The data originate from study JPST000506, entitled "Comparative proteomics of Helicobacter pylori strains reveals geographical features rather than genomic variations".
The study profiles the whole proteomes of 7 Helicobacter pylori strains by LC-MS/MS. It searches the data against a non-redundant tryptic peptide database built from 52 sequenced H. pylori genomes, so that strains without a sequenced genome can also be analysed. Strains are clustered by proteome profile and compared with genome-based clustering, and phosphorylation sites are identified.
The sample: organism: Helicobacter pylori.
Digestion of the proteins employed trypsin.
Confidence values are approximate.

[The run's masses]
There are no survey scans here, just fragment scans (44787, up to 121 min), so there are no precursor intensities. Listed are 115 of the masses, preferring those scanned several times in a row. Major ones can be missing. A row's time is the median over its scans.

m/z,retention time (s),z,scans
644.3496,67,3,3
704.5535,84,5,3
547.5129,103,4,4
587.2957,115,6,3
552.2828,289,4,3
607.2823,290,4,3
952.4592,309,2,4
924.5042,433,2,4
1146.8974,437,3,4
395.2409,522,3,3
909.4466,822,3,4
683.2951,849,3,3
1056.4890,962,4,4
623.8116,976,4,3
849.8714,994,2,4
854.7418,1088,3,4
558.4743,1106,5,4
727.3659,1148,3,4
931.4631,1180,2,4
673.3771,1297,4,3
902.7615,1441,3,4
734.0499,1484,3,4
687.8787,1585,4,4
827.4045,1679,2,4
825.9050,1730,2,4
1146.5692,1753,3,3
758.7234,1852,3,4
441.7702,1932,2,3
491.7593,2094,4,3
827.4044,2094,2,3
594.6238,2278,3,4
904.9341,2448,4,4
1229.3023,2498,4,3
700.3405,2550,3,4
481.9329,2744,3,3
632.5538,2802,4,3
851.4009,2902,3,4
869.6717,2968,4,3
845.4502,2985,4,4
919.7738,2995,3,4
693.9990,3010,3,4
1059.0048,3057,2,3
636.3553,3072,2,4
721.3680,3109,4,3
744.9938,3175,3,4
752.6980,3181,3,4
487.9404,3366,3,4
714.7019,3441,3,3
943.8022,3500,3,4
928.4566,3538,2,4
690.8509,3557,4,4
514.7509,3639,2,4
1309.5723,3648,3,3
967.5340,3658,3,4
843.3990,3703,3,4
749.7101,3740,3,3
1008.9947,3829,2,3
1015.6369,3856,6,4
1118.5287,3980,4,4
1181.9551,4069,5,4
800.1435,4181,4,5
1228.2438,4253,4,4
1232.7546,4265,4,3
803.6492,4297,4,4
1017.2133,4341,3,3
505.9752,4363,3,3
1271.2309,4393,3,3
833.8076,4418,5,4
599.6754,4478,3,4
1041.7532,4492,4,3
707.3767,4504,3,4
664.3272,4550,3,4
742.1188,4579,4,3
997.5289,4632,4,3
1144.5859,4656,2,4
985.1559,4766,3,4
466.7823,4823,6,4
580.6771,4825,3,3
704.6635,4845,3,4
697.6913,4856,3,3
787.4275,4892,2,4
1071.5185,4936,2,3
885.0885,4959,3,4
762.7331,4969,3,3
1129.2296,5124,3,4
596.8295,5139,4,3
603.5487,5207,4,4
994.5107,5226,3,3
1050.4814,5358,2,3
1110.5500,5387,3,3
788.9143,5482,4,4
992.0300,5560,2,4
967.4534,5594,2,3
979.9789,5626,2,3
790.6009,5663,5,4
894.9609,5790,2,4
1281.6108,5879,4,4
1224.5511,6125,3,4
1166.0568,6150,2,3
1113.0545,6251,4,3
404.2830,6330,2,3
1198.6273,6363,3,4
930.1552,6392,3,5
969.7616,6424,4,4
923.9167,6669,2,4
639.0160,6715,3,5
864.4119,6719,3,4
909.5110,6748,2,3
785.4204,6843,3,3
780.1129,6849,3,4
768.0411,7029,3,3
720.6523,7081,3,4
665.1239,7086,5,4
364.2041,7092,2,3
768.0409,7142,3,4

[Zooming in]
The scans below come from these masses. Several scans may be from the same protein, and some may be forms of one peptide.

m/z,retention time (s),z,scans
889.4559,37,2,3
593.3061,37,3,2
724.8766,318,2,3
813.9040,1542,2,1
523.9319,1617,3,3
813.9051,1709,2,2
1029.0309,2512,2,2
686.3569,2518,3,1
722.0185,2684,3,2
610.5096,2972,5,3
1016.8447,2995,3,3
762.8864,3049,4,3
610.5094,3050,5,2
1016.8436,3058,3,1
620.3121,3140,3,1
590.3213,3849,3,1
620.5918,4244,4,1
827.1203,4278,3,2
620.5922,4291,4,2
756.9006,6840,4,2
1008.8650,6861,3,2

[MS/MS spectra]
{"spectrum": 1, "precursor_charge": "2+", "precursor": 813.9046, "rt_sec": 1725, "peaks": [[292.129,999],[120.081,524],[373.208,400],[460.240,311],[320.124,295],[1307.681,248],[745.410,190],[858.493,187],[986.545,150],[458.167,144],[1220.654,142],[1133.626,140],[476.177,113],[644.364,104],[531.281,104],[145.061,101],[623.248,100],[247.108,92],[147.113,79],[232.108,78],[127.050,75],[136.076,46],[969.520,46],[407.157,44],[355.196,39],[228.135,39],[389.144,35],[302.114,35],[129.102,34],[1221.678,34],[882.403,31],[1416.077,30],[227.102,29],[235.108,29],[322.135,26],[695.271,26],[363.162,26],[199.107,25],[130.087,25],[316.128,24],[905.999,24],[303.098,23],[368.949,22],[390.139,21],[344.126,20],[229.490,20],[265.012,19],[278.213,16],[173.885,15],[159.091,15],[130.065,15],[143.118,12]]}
Identified fragments: 120.081 [imm. F] | 129.102 [y1-H2O] | 130.087 [y1-NH3] | 145.061 [a1] | 147.113 [y1] | 199.107 [internal PE-CO] | 227.102 [internal PE] | 235.108 [internal FS] | 292.129 [a2] | 302.114 [b2-H2O] | 320.124 [b2] | 322.135 [internal FSS] | 355.196 [y3-H2O] | 363.162 [internal SFQ] | 373.208 [y3] | 389.144 [b3-H2O] | 407.157 [b3] | 460.240 [y4] | 476.177 [b4-H2O] | 531.281 [y5] | 623.248 [b5-H2O] | 644.364 [y6] | 745.410 [y7] | 858.493 [y8] | 882.403 [b7] | 969.520 [y9-NH3] | 986.545 [y9] | 1133.626 [y10] | 1220.654 [y11] | 1307.681 [y12]
Candidate peptides:
1. (cam)-DFSSFQLTLASPEK	45%
2. D(cam)FSSFQLTLASPEK	20%
3. something else	35%
Same sequence; the site is what is uncertain.
Protein: Bifunctional DNA-directed RNA polymerase subunit beta-beta' (rpoBC, O25806), if the peptide is right

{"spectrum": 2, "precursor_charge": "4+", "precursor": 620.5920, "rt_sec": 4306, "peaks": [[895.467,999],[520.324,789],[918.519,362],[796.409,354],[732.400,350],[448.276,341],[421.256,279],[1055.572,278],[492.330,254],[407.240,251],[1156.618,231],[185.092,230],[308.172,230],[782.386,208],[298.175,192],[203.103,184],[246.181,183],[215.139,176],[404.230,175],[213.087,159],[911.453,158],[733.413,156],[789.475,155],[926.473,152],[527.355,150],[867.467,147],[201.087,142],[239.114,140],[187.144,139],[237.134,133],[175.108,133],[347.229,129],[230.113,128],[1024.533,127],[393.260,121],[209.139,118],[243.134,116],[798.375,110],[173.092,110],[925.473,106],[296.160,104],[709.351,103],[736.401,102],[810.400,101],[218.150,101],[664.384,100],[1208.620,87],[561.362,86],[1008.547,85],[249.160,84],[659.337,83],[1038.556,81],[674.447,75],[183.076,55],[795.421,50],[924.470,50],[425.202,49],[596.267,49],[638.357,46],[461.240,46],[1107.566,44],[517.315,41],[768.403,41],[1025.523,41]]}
Identified fragments: 175.108 [internal TT-CO] | 185.092 [internal PD-CO] | 187.144 [internal IT-CO] | 203.103 [internal TT] | 209.139 [internal HV-CO] | 213.087 [internal PD] | 215.139 [internal IT] | 237.134 [internal HV] | 239.114 [internal TH] | 246.181 [y2] | 308.172 [internal GLH] | 347.229 [y3] | 393.260 [a4] | 407.240 [internal GLHV] | 421.256 [b4] | 448.276 [y4] | 492.330 [a5] | 520.324 [b5] | 561.362 [y5] | 674.447 [y6] | 732.400 [b7] | 733.413 [b7 iso1] | 736.401 [y13^2] | 789.475 [y7] | 867.467 [a8] | 895.467 [b8] | 918.519 [y8] | 1008.547 [b9] | 1038.556 [y9-NH3] | 1055.572 [y9] | 1156.618 [y10]
Candidate peptides:
1. LGLHVPDYITTLTHEDIITTVK	99%
Protein: Bifunctional DNA-directed RNA polymerase subunit beta-beta' (rpoBC, O25806)

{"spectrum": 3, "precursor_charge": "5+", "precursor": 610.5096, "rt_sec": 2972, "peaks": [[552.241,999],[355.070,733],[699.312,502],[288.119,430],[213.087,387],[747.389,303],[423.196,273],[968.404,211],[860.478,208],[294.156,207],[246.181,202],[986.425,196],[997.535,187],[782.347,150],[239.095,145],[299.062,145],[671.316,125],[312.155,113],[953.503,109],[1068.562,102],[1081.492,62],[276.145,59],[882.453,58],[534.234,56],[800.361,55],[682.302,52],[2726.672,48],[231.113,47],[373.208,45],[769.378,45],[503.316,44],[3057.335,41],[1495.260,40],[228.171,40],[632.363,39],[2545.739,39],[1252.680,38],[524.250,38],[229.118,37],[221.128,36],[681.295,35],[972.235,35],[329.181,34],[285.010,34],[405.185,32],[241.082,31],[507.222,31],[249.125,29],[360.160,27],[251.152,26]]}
Identified fragments: 213.087 [internal PD] | 221.128 [internal FT-CO] | 228.171 [y2-H2O] | 229.118 [internal VE] | 231.113 [internal FT-H2O] | 246.181 [y2] | 249.125 [internal FT] | 251.152 [internal HL] | 276.145 [b3-H2O] | 288.119 [internal TAD] | 294.156 [b3] | 312.155 [internal PDV] | 405.185 [b4-H2O] | 423.196 [b4] | 503.316 [y5] | 524.250 [a5] | 534.234 [b5-H2O] | 552.241 [b5] | 632.363 [y6] | 671.316 [a6] | 681.295 [b6-H2O] | 699.312 [b6] | 747.389 [y7] | 782.347 [b7-H2O] | 800.361 [b7] | 860.478 [y8] | 968.404 [b9-H2O] | 986.425 [b9] | 997.535 [y9] | 1068.562 [y10] | 1081.492 [b10-H2O] | 1252.680 [y12]
Candidate peptides:
1. HGVEEFTADIPDVKEEALAHLDESGIVK	99%
Protein: Bifunctional DNA-directed RNA polymerase subunit beta-beta' (rpoBC, O25806)

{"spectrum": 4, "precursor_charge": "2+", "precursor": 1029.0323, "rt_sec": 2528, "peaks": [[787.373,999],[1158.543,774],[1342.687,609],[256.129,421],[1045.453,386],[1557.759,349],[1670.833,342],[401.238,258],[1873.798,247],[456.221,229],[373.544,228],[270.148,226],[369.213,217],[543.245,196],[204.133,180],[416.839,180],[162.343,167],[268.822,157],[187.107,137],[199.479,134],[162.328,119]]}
Identified fragments: 187.107 [b2] | 204.133 [y2] | 256.129 [b3-H2O] | 369.213 [b4-H2O] | 401.238 [internal SSLL] | 456.221 [y4] | 543.245 [y5] | 787.373 [y7] | 1045.453 [y9] | 1158.543 [y10] | 1342.687 [y12] | 1557.759 [y14] | 1670.833 [y15]
Candidate peptides:
1. VSSLLSQAILEEPFSHN(deam)GK	98%
Protein: Bifunctional DNA-directed RNA polymerase subunit beta-beta' (rpoBC, O25806)

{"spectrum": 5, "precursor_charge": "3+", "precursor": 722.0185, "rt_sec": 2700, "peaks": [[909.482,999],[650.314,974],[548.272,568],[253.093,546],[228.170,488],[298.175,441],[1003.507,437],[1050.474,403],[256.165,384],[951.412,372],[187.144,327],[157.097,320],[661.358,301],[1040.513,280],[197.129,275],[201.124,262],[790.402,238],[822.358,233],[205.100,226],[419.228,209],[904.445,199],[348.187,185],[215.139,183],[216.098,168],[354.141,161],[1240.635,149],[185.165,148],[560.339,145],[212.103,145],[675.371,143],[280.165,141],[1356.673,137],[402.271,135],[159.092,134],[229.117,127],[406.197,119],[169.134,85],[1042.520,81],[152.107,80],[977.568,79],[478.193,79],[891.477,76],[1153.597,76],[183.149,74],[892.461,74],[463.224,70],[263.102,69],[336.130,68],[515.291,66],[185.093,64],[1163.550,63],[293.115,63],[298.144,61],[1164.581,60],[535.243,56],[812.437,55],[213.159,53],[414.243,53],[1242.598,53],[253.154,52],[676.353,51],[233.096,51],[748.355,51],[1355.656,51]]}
Identified fragments: 187.144 [a2] | 197.129 [b2-H2O] | 215.139 [b2] | 216.098 [internal SGA] | 298.175 [b3-H2O] | 348.187 [y3] | 463.224 [internal FDSL] | 560.339 [y5] | 675.371 [y6] | 812.437 [y7] | 891.477 [y8-H2O] | 892.461 [y8-NH3] | 909.482 [y8] | 1040.513 [y9] | 1153.597 [y10] | 1240.635 [y11] | 1355.656 [y12]
Candidate peptides:
1. LTTMSGAFDSLMPHDLVNSK	99%
Protein: Bifunctional DNA-directed RNA polymerase subunit beta-beta' (rpoBC, O25806)

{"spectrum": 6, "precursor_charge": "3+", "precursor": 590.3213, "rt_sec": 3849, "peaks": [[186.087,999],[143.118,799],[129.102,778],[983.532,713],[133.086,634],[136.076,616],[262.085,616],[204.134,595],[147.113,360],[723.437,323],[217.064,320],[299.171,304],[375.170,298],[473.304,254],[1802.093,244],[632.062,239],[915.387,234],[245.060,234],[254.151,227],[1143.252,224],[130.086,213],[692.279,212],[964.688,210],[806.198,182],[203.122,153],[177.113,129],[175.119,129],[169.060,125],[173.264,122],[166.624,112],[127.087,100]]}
Identified fragments: 129.102 [y1-H2O] | 130.086 [y1-NH3] | 147.113 [y1] | 204.134 [y2] | 245.060 [b2-NH3] | 262.085 [b2] | 299.171 [internal IGQ] | 375.170 [b3] | 473.304 [y5] | 723.437 [y7] | 983.532 [y9]
Candidate peptides:
1. M(ox)NIGQILEMHLGLVGK	90%
Protein: Bifunctional DNA-directed RNA polymerase subunit beta-beta' (rpoBC, O25806)

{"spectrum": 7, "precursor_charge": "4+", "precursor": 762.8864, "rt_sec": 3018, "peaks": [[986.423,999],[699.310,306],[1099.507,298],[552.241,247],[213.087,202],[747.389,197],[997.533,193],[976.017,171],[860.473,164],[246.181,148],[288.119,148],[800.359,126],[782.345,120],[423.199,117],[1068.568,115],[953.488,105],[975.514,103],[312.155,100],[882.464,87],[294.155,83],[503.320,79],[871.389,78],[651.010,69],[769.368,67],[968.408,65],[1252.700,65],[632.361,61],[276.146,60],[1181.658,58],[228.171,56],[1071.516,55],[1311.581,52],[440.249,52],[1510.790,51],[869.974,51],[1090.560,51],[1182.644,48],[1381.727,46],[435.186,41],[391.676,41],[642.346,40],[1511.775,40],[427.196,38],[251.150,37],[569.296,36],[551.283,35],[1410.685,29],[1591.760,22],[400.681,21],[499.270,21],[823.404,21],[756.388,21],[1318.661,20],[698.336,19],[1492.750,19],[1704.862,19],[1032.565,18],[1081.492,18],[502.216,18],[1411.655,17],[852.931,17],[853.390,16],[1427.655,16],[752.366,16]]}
The same neutral mass as scan 3, at another charge. Shared peaks include scan 3's y2, y5, y6, y7, y8, y9, y10 and y12.
Identified fragments: 213.087 [internal PD] | 228.171 [y2-H2O] | 246.181 [y2] | 251.150 [internal HL] | 276.146 [b3-H2O] | 288.119 [internal TAD] | 294.155 [b3] | 312.155 [internal PDV] | 391.676 [b7-H2O^2] | 400.681 [b7^2] | 423.199 [b4] | 427.196 [b8-H2O^2] | 435.186 [internal FTAD] | 440.249 [internal PDVK] | 499.270 [y9^2] | 503.320 [y5] | 552.241 [b5] | 569.296 [internal PDVKE] | 632.361 [y6] | 698.336 [internal PDVKEE] | 699.310 [b6] | 747.389 [y7] | 782.345 [b7-H2O] | 800.359 [b7] | 853.390 [b8-H2O] | 860.473 [y8] | 871.389 [b8] | 968.408 [b9-H2O] | 975.514 [y18^2] | 976.017 [y18^2 iso1] | 986.423 [b9] | 997.533 [y9] | 1068.568 [y10] | 1071.516 [a10] | 1081.492 [b10-H2O] | 1099.507 [b10] | 1181.658 [y11] | 1182.644 [y11 iso1] | 1252.700 [y12] | 1311.581 [b12] | 1381.727 [y13]
Candidate peptides:
1. HGVEEFTADIPDVKEEALAHLDESGIVK	99%
Protein: Bifunctional DNA-directed RNA polymerase subunit beta-beta' (rpoBC, O25806)

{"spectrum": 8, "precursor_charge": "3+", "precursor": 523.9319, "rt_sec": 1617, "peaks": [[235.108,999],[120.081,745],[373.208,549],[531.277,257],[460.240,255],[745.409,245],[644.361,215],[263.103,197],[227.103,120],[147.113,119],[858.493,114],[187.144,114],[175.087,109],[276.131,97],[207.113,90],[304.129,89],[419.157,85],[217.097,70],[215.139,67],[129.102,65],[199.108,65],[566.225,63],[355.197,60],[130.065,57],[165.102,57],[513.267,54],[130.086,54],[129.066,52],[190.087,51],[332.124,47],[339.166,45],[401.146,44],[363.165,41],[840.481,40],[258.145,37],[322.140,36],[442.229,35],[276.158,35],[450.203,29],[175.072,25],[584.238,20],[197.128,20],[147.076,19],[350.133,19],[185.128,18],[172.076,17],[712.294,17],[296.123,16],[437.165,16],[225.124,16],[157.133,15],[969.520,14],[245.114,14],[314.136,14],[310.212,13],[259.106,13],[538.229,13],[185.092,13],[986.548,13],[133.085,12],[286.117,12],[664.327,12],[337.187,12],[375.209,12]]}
Identified fragments: 120.081 [imm. F] | 129.102 [y1-H2O] | 130.086 [y1-NH3] | 147.076 [internal SS-CO] | 147.113 [y1] | 157.133 [internal LA-CO] | 175.072 [internal SS] | 185.092 [internal SP] | 185.128 [internal LA] | 187.144 [internal LT-CO] | 197.128 [internal LT-H2O] | 199.108 [internal PE-CO] | 215.139 [internal LT] | 227.103 [internal PE] | 235.108 [a2] | 258.145 [y2-H2O] | 263.103 [b2] | 276.131 [internal FQ] | 276.158 [y2] | 296.123 [internal SPE-H2O] | 314.136 [internal SPE] | 322.140 [a3] | 332.124 [b3-H2O] | 350.133 [b3] | 355.197 [y3-H2O] | 363.165 [internal SFQ] | 373.208 [y3] | 419.157 [b4-H2O] | 437.165 [b4] | 442.229 [y4-H2O] | 450.203 [internal SSFQ] | 460.240 [y4] | 513.267 [y5-H2O] | 531.277 [y5] | 566.225 [b5-H2O] | 584.238 [b5] | 644.361 [y6] | 712.294 [b6] | 745.409 [y7] | 840.481 [y8-H2O] | 858.493 [y8] | 969.520 [y9-NH3] | 986.548 [y9]
Candidate peptides:
1. DFSSFQLTLASPEK	99%
Protein: Bifunctional DNA-directed RNA polymerase subunit beta-beta' (rpoBC, O25806)

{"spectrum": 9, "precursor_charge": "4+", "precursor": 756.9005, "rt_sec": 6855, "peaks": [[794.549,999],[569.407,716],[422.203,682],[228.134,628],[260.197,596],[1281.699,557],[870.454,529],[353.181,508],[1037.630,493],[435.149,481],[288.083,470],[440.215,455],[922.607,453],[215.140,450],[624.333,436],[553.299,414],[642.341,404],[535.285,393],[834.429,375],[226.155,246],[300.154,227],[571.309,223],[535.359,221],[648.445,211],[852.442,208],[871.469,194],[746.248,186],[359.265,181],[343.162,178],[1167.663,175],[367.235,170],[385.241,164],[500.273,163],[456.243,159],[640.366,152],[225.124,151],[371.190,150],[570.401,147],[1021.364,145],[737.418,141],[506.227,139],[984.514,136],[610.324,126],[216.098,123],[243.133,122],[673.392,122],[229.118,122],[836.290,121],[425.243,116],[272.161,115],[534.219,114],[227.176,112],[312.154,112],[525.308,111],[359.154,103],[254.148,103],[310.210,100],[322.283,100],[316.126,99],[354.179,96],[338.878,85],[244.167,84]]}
Identified fragments: 215.140 [a2] | 216.098 [internal QS] | 225.124 [b2-H2O] | 226.155 [internal PK] | 228.134 [internal IN] | 229.118 [internal LD] | 243.133 [b2] | 254.148 [internal SLA-H2O] | 260.197 [y2] | 272.161 [internal SLA] | 288.083 [internal GDD] | 300.154 [internal ALD] | 310.210 [internal PIV] | 343.162 [internal DIN] | 353.181 [b3-H2O] | 354.179 [b3-H2O iso1] | 359.265 [y3] | 371.190 [b3] | 385.241 [internal SLAL] | 435.149 [internal FGDD] | 440.215 [b4-H2O] | 456.243 [internal LDIN] | 535.359 [internal PKPIV] | 553.299 [b5-H2O] | 569.407 [y5] | 570.401 [y5 iso1] | 571.309 [b5] | 624.333 [b6-H2O] | 642.341 [b6] | 648.445 [internal PKPIVI] | 737.418 [b7-H2O] | 794.549 [y7] | 834.429 [y16^2] | 852.442 [b8-H2O] | 870.454 [b8] | 871.469 [b8 iso1] | 922.607 [y9] | 1037.630 [y10] | 1281.699 [y12]
Candidate peptides:
1. ELQSLALDINIFGDDVDEDGAPKPIVIK	90%
Protein: Bifunctional DNA-directed RNA polymerase subunit beta-beta' (rpoBC, O25806)

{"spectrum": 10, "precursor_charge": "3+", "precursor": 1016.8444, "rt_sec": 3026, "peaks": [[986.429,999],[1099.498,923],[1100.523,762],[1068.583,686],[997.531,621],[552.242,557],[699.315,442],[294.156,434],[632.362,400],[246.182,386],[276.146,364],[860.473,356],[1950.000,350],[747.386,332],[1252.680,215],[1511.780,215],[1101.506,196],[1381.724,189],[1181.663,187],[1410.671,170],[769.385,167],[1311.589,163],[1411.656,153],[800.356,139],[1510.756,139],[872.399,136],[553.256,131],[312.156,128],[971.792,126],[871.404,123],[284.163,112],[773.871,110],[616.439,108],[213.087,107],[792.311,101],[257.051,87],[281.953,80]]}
Same neutral mass as scan 3, at another charge. Recurring here: scan 3's b9, y2, y6, y7, y8, y9, y10 and y12.
Identified fragments: 213.087 [internal PD] | 246.182 [y2] | 276.146 [b3-H2O] | 294.156 [b3] | 312.156 [internal PDV] | 552.242 [b5] | 632.362 [y6] | 699.315 [b6] | 747.386 [y7] | 800.356 [b7] | 860.473 [y8] | 871.404 [b8] | 872.399 [b8 iso1] | 986.429 [b9] | 997.531 [y9] | 1068.583 [y10] | 1099.498 [b10] | 1181.663 [y11] | 1252.680 [y12] | 1311.589 [b12] | 1381.724 [y13] | 1410.671 [b13] | 1411.656 [b13 iso1] | 1510.756 [y14] | 1511.780 [y14 iso1] | 1950.000 [y18]
Candidate peptides:
1. HGVEEFTADIPDVKEEALAHLDESGIVK	99%
Protein: Bifunctional DNA-directed RNA polymerase subunit beta-beta' (rpoBC, O25806)

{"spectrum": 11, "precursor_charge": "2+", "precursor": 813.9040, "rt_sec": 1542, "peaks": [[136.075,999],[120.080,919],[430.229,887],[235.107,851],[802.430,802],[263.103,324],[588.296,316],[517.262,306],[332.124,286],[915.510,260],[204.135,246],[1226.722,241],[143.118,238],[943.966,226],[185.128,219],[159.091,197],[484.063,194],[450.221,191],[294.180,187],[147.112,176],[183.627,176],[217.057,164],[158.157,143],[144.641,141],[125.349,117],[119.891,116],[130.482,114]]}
Relative to scan 8, the neutral mass is about 57.02 Da heavier. The peaks in common include scan 8's b2 and y1. Shifted by that mass: scan 8's y3 to 430.229, y4 to 517.262, y5 to 588.296, y7 to 802.430, y8 to 915.510.
Identified fragments: 120.080 [imm. F] | 147.112 [y1] | 185.128 [internal LA] | 235.107 [a2] | 263.103 [b2] | 332.124 [b3-H2O] | 430.229 [y3] | 517.262 [y4] | 588.296 [y5] | 802.430 [y7] | 915.510 [y8]
Candidate peptides:
1. DFSSFQLTLASPE(cam)K	60%
2. DFSSFQLTLASPEK(cam)	15%
3. something else	25%
Same sequence; the site is what is uncertain.
Protein: Bifunctional DNA-directed RNA polymerase subunit beta-beta' (rpoBC, O25806), if the peptide is right

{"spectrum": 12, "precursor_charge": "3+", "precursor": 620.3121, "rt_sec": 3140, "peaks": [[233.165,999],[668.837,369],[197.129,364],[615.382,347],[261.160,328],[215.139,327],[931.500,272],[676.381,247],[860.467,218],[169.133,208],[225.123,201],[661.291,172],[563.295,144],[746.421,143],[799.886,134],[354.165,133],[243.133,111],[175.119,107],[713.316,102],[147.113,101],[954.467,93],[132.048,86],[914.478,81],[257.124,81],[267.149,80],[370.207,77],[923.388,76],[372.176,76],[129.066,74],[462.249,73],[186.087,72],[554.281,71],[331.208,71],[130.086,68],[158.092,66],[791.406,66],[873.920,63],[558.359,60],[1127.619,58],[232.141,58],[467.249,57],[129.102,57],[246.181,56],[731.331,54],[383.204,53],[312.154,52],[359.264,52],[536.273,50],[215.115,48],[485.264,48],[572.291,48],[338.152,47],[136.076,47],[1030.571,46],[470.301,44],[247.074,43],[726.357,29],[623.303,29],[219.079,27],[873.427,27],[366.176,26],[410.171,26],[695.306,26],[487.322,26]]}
Identified fragments: 136.076 [imm. Y] | 158.092 [y1-NH3] | 175.119 [y1] | 215.115 [y2-NH3] | 232.141 [y2] | 233.165 [a2] | 261.160 [b2] | 331.208 [y3] | 383.204 [internal PER] | 410.171 [internal FFD] | 462.249 [y4] | 563.295 [y5] | 661.291 [internal PERYD] | 668.837 [y11^2] | 676.381 [y6] | 726.357 [y12^2] | 791.406 [y7] | 799.886 [y13^2] | 873.427 [y14^2] | 954.467 [y8]
Candidate peptides:
1. LFFDPERYDLTMVGR	99%
Protein: Bifunctional DNA-directed RNA polymerase subunit beta-beta' (rpoBC, O25806)

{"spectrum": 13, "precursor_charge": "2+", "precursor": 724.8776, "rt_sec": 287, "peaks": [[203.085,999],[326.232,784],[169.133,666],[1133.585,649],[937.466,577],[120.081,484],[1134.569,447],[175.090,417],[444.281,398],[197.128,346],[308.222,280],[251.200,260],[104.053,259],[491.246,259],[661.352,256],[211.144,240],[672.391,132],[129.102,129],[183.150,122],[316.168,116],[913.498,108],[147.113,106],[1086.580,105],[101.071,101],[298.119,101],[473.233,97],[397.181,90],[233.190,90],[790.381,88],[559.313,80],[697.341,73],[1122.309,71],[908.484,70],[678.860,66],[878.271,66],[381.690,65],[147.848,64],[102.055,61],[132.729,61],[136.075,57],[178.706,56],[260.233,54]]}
Identified fragments: 101.071 [imm. Q] | 102.055 [imm. E] | 104.053 [imm. M] | 120.081 [imm. F] | 129.102 [y1-H2O] | 147.113 [y1] | 169.133 [internal PV-CO] | 175.090 [a2] | 183.150 [internal IP-CO] | 197.128 [internal PV] | 203.085 [b2] | 211.144 [internal IP] | 316.168 [b3] | 473.233 [y4-H2O] | 491.246 [y4] | 661.352 [y6] | 937.466 [y8] | 1133.585 [y10] | 1134.569 [y10 iso1]
Candidate peptides:
1. MAIPVFEGISQEK	99%
Protein: Bifunctional DNA-directed RNA polymerase subunit beta-beta' (rpoBC, O25806)

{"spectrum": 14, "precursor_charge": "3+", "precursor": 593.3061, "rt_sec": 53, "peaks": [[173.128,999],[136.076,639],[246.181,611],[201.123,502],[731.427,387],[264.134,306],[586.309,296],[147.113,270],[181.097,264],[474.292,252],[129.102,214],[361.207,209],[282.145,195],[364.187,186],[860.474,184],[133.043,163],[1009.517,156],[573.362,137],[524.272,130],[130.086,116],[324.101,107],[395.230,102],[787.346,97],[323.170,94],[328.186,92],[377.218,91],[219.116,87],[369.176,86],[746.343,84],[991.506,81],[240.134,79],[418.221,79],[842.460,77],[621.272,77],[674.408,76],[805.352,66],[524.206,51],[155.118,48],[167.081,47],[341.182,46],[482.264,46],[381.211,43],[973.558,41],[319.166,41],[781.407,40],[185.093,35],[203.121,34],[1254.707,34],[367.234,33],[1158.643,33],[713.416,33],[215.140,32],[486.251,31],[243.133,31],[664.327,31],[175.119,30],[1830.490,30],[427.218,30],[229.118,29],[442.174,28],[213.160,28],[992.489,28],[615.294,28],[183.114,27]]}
Identified fragments: 129.102 [y1-H2O] | 130.086 [y1-NH3] | 133.043 [imm. C(cam)] | 136.076 [imm. Y] | 147.113 [y1] | 167.081 [internal PS-H2O] | 173.128 [a2] | 183.114 [b2-H2O] | 185.093 [internal PS] | 201.123 [b2] | 213.160 [internal VI] | 215.140 [internal LE-CO] | 229.118 [internal ID] | 243.133 [internal LE] | 246.181 [y2] | 264.134 [internal PPS-H2O] | 282.145 [internal PPS] | 324.101 [internal YC(cam)] | 328.186 [internal VID] | 361.207 [y3] | 364.187 [b3] | 395.230 [internal PPSL] | 427.218 [internal PSLE] | 442.174 [internal C(cam)PPS] | 474.292 [y4] | 524.272 [internal PPSLE] | 573.362 [y5] | 621.272 [b5] | 674.408 [y6] | 713.416 [y7-H2O] | 731.427 [y7] | 787.346 [b7-H2O] | 805.352 [b7] | 842.460 [y8-H2O] | 860.474 [y8] | 973.558 [y9] | 1254.707 [y12]
Candidate peptides:
1. SLYC(cam)PPSLEGTVIDVK	99%
Protein: Bifunctional DNA-directed RNA polymerase subunit beta-beta' (rpoBC, O25806)

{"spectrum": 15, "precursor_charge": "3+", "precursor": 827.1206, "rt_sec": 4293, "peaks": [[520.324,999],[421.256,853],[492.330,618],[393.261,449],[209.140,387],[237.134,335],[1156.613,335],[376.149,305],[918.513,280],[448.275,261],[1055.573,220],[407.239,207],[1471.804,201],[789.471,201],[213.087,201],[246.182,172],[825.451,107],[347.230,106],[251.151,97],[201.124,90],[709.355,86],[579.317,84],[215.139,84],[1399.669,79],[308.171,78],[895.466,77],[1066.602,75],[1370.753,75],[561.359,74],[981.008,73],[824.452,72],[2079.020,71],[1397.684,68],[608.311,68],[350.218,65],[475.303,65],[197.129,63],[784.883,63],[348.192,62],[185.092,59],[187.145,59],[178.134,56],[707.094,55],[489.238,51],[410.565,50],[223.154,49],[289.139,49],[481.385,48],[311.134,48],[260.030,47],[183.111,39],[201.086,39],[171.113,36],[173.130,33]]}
The same neutral mass as scan 2, at another charge and at about the same time. Recurring here: scan 2's y2, y3, y4, y5, y7, y8, y9 and y10.
Identified fragments: 171.113 [b2] | 173.130 [internal TV-CO] | 183.111 [internal TV-H2O] | 185.092 [internal PD-CO] | 187.145 [internal IT-CO] | 197.129 [internal VP] | 201.124 [internal TV] | 209.140 [internal HV-CO] | 213.087 [internal PD] | 215.139 [internal IT] | 223.154 [internal LH-CO] | 237.134 [internal HV] | 246.182 [y2] | 251.151 [internal LH] | 308.171 [internal GLH] | 347.230 [y3] | 350.218 [internal LHV] | 376.149 [internal PDY] | 393.261 [a4] | 407.239 [internal GLHV] | 421.256 [b4] | 448.275 [y4] | 489.238 [internal PDYI] | 492.330 [a5] | 520.324 [b5] | 561.359 [y5] | 789.471 [y7] | 895.466 [b8] | 918.513 [y8] | 1055.573 [y9] | 1156.613 [y10] | 1370.753 [y12] | 1471.804 [y13]
Candidate peptides:
1. LGLHVPDYITTLTHEDIITTVK	99%
Protein: Bifunctional DNA-directed RNA polymerase subunit beta-beta' (rpoBC, O25806)

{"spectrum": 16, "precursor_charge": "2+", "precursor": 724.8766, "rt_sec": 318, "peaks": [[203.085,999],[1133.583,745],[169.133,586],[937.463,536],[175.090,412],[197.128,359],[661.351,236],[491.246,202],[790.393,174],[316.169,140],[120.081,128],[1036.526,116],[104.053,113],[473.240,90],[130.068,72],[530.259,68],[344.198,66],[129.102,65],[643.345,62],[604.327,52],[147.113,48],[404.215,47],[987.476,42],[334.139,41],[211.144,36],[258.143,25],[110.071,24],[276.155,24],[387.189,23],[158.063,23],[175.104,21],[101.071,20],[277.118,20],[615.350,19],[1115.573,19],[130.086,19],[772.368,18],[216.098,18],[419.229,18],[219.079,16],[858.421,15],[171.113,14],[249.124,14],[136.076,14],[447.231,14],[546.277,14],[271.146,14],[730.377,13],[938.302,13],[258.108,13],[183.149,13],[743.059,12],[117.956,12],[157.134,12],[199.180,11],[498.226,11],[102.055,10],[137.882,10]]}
Same precursor as scan 13. Shared peaks include that scan's b2, b3, y1, y4, y6, y8 and y10.
Identified fragments: 101.071 [imm. Q] | 102.055 [imm. E] | 104.053 [imm. M] | 120.081 [imm. F] | 129.102 [y1-H2O] | 130.086 [y1-NH3] | 147.113 [y1] | 169.133 [internal PV-CO] | 171.113 [internal GI] | 175.090 [a2] | 183.149 [internal IP-CO] | 197.128 [internal PV] | 203.085 [b2] | 211.144 [internal IP] | 216.098 [internal SQ] | 249.124 [internal FE-CO] | 258.108 [internal QE] | 258.143 [y2-H2O] | 276.155 [y2] | 277.118 [internal FE] | 316.169 [b3] | 334.139 [internal FEG] | 344.198 [internal PVF] | 387.189 [y3-NH3] | 404.215 [y3] | 447.231 [internal FEGI] | 473.240 [y4-H2O] | 491.246 [y4] | 530.259 [internal PVFEG] | 604.327 [y5] | 643.345 [y6-H2O] | 661.351 [y6] | 790.393 [y7] | 937.463 [y8] | 1036.526 [y9] | 1115.573 [y10-H2O] | 1133.583 [y10]
Candidate peptides:
1. MAIPVFEGISQEK	99%
Protein: Bifunctional DNA-directed RNA polymerase subunit beta-beta' (rpoBC, O25806)

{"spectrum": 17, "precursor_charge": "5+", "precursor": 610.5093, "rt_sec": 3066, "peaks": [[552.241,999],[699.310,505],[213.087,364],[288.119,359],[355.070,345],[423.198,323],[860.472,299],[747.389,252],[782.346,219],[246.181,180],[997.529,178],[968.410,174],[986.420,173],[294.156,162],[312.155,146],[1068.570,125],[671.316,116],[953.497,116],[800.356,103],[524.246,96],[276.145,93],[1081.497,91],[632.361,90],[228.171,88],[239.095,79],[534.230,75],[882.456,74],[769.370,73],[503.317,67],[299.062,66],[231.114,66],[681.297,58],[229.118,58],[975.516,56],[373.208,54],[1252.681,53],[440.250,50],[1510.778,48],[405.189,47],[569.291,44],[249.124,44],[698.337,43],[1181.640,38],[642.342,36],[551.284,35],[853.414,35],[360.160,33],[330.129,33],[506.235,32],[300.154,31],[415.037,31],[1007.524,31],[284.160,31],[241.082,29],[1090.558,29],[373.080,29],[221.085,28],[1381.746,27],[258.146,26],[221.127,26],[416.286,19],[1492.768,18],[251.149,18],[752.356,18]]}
The same neutral mass as scan 10, at another charge. The peaks in common include that scan's y2, y6, y7, y8, y9, y10, y12 and y14.
Identified fragments: 213.087 [internal PD] | 221.127 [internal FT-CO] | 228.171 [y2-H2O] | 229.118 [internal VE] | 231.114 [internal FT-H2O] | 246.181 [y2] | 249.124 [internal FT] | 251.149 [internal HL] | 258.146 [internal KE] | 276.145 [b3-H2O] | 288.119 [internal TAD] | 294.156 [b3] | 300.154 [internal ADI] | 312.155 [internal PDV] | 330.129 [internal EEA] | 405.189 [b4-H2O] | 416.286 [y4] | 423.198 [b4] | 440.250 [internal PDVK] | 503.317 [y5] | 524.246 [a5] | 534.230 [b5-H2O] | 552.241 [b5] | 569.291 [internal PDVKE] | 632.361 [y6] | 671.316 [a6] | 681.297 [b6-H2O] | 698.337 [internal PDVKEE] | 699.310 [b6] | 747.389 [y7] | 782.346 [b7-H2O] | 800.356 [b7] | 860.472 [y8] | 968.410 [b9-H2O] | 975.516 [y18^2] | 986.420 [b9] | 997.529 [y9] | 1068.570 [y10] | 1081.497 [b10-H2O] | 1252.681 [y12] | 1492.768 [y14-H2O] | 1510.778 [y14]
Candidate peptides:
1. HGVEEFTADIPDVKEEALAHLDESGIVK	99%
Protein: Bifunctional DNA-directed RNA polymerase subunit beta-beta' (rpoBC, O25806)

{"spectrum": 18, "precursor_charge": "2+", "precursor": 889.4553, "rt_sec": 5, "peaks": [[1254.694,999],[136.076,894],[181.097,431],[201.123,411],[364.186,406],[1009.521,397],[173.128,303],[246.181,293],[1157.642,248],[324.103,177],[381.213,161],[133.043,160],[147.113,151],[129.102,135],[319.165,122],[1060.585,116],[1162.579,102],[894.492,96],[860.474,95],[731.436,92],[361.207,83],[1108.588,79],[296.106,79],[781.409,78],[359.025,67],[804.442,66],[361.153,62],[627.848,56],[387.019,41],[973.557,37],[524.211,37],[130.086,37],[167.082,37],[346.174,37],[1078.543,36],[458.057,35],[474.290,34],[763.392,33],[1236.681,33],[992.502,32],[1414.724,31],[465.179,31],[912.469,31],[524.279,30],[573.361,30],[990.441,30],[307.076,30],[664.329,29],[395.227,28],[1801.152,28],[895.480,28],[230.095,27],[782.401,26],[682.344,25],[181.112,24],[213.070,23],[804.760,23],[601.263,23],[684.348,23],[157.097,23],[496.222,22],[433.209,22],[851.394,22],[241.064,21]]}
Same neutral mass as scan 14, at another charge. Shared peaks include that scan's y2, y3, y4, y5, y7, y8, y9 and y12.
Identified fragments: 129.102 [y1-H2O] | 130.086 [y1-NH3] | 133.043 [imm. C(cam)] | 136.076 [imm. Y] | 147.113 [y1] | 173.128 [a2] | 201.123 [b2] | 246.181 [y2] | 296.106 [internal YC(cam)-CO] | 324.103 [internal YC(cam)] | 346.174 [b3-H2O] | 361.207 [y3] | 364.186 [b3] | 395.227 [internal PPSL] | 474.290 [y4] | 496.222 [a4] | 524.211 [b4] | 524.279 [internal PPSLE] | 573.361 [y5] | 627.848 [y12^2] | 731.436 [y7] | 860.474 [y8] | 973.557 [y9] | 1060.585 [y10] | 1157.642 [y11] | 1236.681 [y12-H2O] | 1254.694 [y12] | 1414.724 [y13]
Candidate peptides:
1. SLYC(cam)PPSLEGTVIDVK	99%
Protein: Bifunctional DNA-directed RNA polymerase subunit beta-beta' (rpoBC, O25806)

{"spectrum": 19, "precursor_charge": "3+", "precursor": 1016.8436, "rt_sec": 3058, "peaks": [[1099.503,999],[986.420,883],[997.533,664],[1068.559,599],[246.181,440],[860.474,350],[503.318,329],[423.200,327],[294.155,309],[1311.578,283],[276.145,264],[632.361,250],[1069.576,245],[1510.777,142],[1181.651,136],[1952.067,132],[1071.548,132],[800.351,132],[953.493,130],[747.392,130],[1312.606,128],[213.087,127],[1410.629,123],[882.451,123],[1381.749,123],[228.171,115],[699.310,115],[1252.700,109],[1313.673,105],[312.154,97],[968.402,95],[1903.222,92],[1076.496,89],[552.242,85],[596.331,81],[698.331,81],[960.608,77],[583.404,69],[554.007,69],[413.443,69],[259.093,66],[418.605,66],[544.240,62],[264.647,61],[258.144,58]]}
The same neutral mass as scan 17, in a different charge state and at about the same time. Shared peaks include scan 17's y5, y6, y7, y8, y9, y10, y12 and y14.
Identified fragments: 213.087 [internal PD] | 228.171 [y2-H2O] | 246.181 [y2] | 258.144 [internal KE] | 259.093 [internal EE] | 276.145 [b3-H2O] | 294.155 [b3] | 312.154 [internal PDV] | 423.200 [b4] | 503.318 [y5] | 552.242 [b5] | 632.361 [y6] | 698.331 [internal PDVKEE] | 699.310 [b6] | 747.392 [y7] | 800.351 [b7] | 860.474 [y8] | 968.402 [b9-H2O] | 986.420 [b9] | 997.533 [y9] | 1068.559 [y10] | 1069.576 [y10 iso1] | 1099.503 [b10] | 1181.651 [y11] | 1252.700 [y12] | 1311.578 [b12] | 1313.673 [y24^2] | 1381.749 [y13] | 1510.777 [y14]
Candidate peptides:
1. HGVEEFTADIPDVKEEALAHLDESGIVK	99%
Protein: Bifunctional DNA-directed RNA polymerase subunit beta-beta' (rpoBC, O25806)

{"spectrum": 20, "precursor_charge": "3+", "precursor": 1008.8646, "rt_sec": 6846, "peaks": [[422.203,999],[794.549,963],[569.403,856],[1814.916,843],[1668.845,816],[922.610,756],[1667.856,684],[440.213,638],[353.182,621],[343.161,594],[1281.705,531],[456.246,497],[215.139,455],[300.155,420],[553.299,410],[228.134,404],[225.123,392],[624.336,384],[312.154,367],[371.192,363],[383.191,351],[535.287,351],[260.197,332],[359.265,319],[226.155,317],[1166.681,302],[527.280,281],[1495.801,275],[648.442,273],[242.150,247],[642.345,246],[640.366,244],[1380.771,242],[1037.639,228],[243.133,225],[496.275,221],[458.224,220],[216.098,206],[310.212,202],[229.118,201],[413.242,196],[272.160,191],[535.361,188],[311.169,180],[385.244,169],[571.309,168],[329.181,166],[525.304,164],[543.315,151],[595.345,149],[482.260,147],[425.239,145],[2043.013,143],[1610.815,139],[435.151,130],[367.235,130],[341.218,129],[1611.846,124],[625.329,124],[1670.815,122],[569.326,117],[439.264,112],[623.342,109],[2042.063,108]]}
Same neutral mass as scan 9, at another charge and at about the same time. Recurring here: scan 9's b6, y2, y3, y5, y7, y9, y10 and y12.
Identified fragments: 215.139 [a2] | 216.098 [internal QS] | 225.123 [b2-H2O] | 226.155 [internal PK] | 228.134 [internal IN] | 229.118 [internal LD] | 242.150 [internal LQ] | 243.133 [b2] | 260.197 [y2] | 272.160 [internal SLA] | 300.155 [internal ALD] | 310.212 [internal PIV] | 311.169 [internal LQS-H2O] | 329.181 [internal LQS] | 341.218 [internal INI] | 343.161 [internal DIN] | 353.182 [b3-H2O] | 359.265 [y3] | 371.192 [b3] | 385.244 [internal SLAL] | 413.242 [internal LALD] | 435.151 [internal FGDD] | 440.213 [b4-H2O] | 456.246 [internal LDIN] | 458.224 [b4] | 535.361 [internal PKPIV] | 543.315 [a5] | 553.299 [b5-H2O] | 569.403 [y5] | 571.309 [b5] | 624.336 [b6-H2O] | 625.329 [b6-H2O iso1] | 642.345 [b6] | 648.442 [internal PKPIVI] | 794.549 [y7] | 922.610 [y9] | 1037.639 [y10] | 1166.681 [y11] | 1281.705 [y12] | 1380.771 [y13] | 1495.801 [y14] | 1610.815 [y15] | 1667.856 [y16] | 1668.845 [y16 iso1] | 1814.916 [y17]
Candidate peptides:
1. ELQSLALDINIFGDDVDEDGAPKPIVIK	99%
Protein: Bifunctional DNA-directed RNA polymerase subunit beta-beta' (rpoBC, O25806)

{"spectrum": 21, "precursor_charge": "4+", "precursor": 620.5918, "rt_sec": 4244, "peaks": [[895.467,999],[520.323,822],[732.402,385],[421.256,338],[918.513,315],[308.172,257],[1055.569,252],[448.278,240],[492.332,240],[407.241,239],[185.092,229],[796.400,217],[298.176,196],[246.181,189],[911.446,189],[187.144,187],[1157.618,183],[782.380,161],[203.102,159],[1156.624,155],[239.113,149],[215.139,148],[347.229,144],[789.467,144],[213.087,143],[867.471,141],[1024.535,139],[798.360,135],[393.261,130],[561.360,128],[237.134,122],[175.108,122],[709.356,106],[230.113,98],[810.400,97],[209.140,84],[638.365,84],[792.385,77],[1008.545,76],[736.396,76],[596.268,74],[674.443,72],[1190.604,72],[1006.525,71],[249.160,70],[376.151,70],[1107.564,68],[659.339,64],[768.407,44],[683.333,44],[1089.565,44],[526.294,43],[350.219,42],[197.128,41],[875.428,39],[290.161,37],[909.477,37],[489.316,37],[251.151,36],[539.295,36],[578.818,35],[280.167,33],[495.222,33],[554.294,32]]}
The same precursor as scan 2. Recurring here: that scan's y4, y5, y6, y7, y8, y9, y10 and y13^2.
Identified fragments: 175.108 [internal TT-CO] | 185.092 [internal PD-CO] | 187.144 [internal IT-CO] | 197.128 [internal VP] | 203.102 [internal TT] | 209.140 [internal HV-CO] | 213.087 [internal PD] | 215.139 [internal IT] | 237.134 [internal HV] | 239.113 [internal TH] | 246.181 [y2] | 251.151 [internal LH] | 308.172 [internal GLH] | 347.229 [y3] | 350.219 [internal LHV] | 376.151 [internal PDY] | 393.261 [a4] | 407.241 [internal GLHV] | 421.256 [b4] | 448.278 [y4] | 492.332 [a5] | 495.222 [internal HEDI] | 520.323 [b5] | 561.360 [y5] | 578.818 [y10^2] | 674.443 [y6] | 732.402 [b7] | 736.396 [y13^2] | 789.467 [y7] | 867.471 [a8] | 895.467 [b8] | 918.513 [y8] | 1008.545 [b9] | 1055.569 [y9] | 1089.565 [y19-H2O^2] | 1156.624 [y10] | 1157.618 [y10 iso1]
Candidate peptides:
1. LGLHVPDYITTLTHEDIITTVK	99%
Protein: Bifunctional DNA-directed RNA polymerase subunit beta-beta' (rpoBC, O25806)

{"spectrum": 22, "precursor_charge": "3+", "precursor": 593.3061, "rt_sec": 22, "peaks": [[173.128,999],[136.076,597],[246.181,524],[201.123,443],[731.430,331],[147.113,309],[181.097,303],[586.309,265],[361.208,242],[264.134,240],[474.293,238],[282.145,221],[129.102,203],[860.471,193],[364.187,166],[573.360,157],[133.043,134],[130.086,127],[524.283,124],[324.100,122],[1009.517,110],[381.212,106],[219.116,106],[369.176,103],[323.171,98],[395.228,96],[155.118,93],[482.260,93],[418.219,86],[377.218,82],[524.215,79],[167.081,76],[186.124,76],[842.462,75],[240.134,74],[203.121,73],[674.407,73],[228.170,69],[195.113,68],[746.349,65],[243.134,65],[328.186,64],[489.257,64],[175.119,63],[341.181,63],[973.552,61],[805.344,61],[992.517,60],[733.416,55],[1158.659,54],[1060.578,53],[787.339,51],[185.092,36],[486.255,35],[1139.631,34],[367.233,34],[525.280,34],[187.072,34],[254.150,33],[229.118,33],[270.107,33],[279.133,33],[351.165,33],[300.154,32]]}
Same precursor as scan 14. Recurring here: that scan's y2, y3, y4, y5, y6, y7, y8 and y9.
Identified fragments: 129.102 [y1-H2O] | 130.086 [y1-NH3] | 133.043 [imm. C(cam)] | 136.076 [imm. Y] | 147.113 [y1] | 167.081 [internal PS-H2O] | 173.128 [a2] | 185.092 [internal PS] | 187.072 [internal EG] | 195.113 [internal PP] | 201.123 [b2] | 228.170 [y2-H2O] | 229.118 [internal ID] | 243.134 [internal LE] | 246.181 [y2] | 264.134 [internal PPS-H2O] | 282.145 [internal PPS] | 300.154 [internal LEG] | 324.100 [internal YC(cam)] | 328.186 [internal VID] | 361.208 [y3] | 364.187 [b3] | 395.228 [internal PPSL] | 474.293 [y4] | 524.215 [b4] | 573.360 [y5] | 674.407 [y6] | 731.430 [y7] | 787.339 [b7-H2O] | 842.462 [y8-H2O] | 860.471 [y8] | 973.552 [y9] | 1060.578 [y10] | 1139.631 [y11-H2O]
Candidate peptides:
1. SLYC(cam)PPSLEGTVIDVK	99%
Protein: Bifunctional DNA-directed RNA polymerase subunit beta-beta' (rpoBC, O25806)

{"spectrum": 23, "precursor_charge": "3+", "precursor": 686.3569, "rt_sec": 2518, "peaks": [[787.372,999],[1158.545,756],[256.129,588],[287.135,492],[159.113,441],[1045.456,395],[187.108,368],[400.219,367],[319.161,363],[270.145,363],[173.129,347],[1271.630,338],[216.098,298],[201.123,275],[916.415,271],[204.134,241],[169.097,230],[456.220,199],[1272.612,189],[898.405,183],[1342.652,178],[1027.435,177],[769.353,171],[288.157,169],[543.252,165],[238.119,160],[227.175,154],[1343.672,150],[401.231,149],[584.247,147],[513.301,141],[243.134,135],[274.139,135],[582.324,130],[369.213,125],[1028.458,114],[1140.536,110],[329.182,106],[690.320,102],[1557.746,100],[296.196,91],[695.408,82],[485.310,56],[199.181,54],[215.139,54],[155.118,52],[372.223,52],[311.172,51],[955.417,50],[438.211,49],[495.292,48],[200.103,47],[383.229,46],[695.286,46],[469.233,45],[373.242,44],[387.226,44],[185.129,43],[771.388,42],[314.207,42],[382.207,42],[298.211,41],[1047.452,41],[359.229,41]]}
Same neutral mass as scan 4, at another charge and at about the same time. Recurring here: that scan's b2, y2, y4, y5, y7, y9, y10 and y14.
Identified fragments: 159.113 [a2] | 169.097 [b2-H2O] | 173.129 [internal SL-CO] | 185.129 [internal AI] | 187.108 [b2] | 199.181 [internal LL-CO] | 200.103 [internal QA] | 201.123 [internal SL] | 204.134 [y2] | 215.139 [internal LE-CO] | 216.098 [internal SQ] | 227.175 [internal LL] | 243.134 [internal LE] | 256.129 [b3-H2O] | 270.145 [internal SSL-H2O] | 274.139 [b3] | 287.135 [internal SQA] | 288.157 [internal SSL] | 296.196 [internal SLL-H2O] | 298.211 [internal AIL] | 311.172 [internal LSQ-H2O] | 314.207 [internal SLL] | 319.161 [y3] | 329.182 [internal LSQ] | 359.229 [a4] | 369.213 [b4-H2O] | 387.226 [b4] | 400.219 [internal LSQA] | 438.211 [y4-H2O] | 456.220 [y4] | 469.233 [internal LEEP] | 543.252 [y5] | 584.247 [internal PFSHN(deam)] | 690.320 [y6] | 769.353 [y7-H2O] | 787.372 [y7] | 898.405 [y8-H2O] | 916.415 [y8] | 1045.456 [y9] | 1140.536 [y10-H2O] | 1158.545 [y10] | 1271.630 [y11] | 1342.652 [y12] | 1343.672 [y12 iso1] | 1557.746 [y14]
Candidate peptides:
1. VSSLLSQAILEEPFSHN(deam)GK	99%
Protein: Bifunctional DNA-directed RNA polymerase subunit beta-beta' (rpoBC, O25806)

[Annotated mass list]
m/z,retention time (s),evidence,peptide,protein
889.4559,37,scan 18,SLYC(cam)PPSLEGTVIDVK,rpoBC
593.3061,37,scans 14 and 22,SLYC(cam)PPSLEGTVIDVK,rpoBC
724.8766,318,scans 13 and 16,MAIPVFEGISQEK,rpoBC
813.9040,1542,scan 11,DFSSFQLTLASPE(cam)K (uncertain),"rpoBC, if the peptide is right"
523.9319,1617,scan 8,DFSSFQLTLASPEK,rpoBC
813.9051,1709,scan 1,(cam)-DFSSFQLTLASPEK (only a guess),"rpoBC, if the peptide is right"
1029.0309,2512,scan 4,VSSLLSQAILEEPFSHN(deam)GK,rpoBC
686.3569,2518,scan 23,VSSLLSQAILEEPFSHN(deam)GK,rpoBC
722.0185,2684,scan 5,LTTMSGAFDSLMPHDLVNSK,rpoBC
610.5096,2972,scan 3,HGVEEFTADIPDVKEEALAHLDESGIVK,rpoBC
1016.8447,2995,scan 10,HGVEEFTADIPDVKEEALAHLDESGIVK,rpoBC
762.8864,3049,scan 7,HGVEEFTADIPDVKEEALAHLDESGIVK,rpoBC
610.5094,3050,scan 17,HGVEEFTADIPDVKEEALAHLDESGIVK,rpoBC
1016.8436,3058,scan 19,HGVEEFTADIPDVKEEALAHLDESGIVK,rpoBC
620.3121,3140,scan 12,LFFDPERYDLTMVGR,rpoBC
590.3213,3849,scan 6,M(ox)NIGQILEMHLGLVGK,rpoBC
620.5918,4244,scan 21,LGLHVPDYITTLTHEDIITTVK,rpoBC
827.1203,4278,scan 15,LGLHVPDYITTLTHEDIITTVK,rpoBC
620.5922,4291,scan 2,LGLHVPDYITTLTHEDIITTVK,rpoBC
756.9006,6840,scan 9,ELQSLALDINIFGDDVDEDGAPKPIVIK,rpoBC
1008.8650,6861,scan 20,ELQSLALDINIFGDDVDEDGAPKPIVIK,rpoBC

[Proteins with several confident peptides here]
- Scans 2, 3, 4, 5, 6, 7, 8, 9, 10, 12, 13, 14, 15, 16, 17, 18, 19, 20, 21, 22 and 23: 10 peptides of Bifunctional DNA-directed RNA polymerase subunit beta-beta' (rpoBC, O25806). These scans cover residues 400-414, 421-442, 491-510, 855-882, 927-942, 985-1003, 1135-1150, 1214-1226, 1361-1388 and 1395-1408 of its 2890 residues. Scans 1 and 11 may belong here too.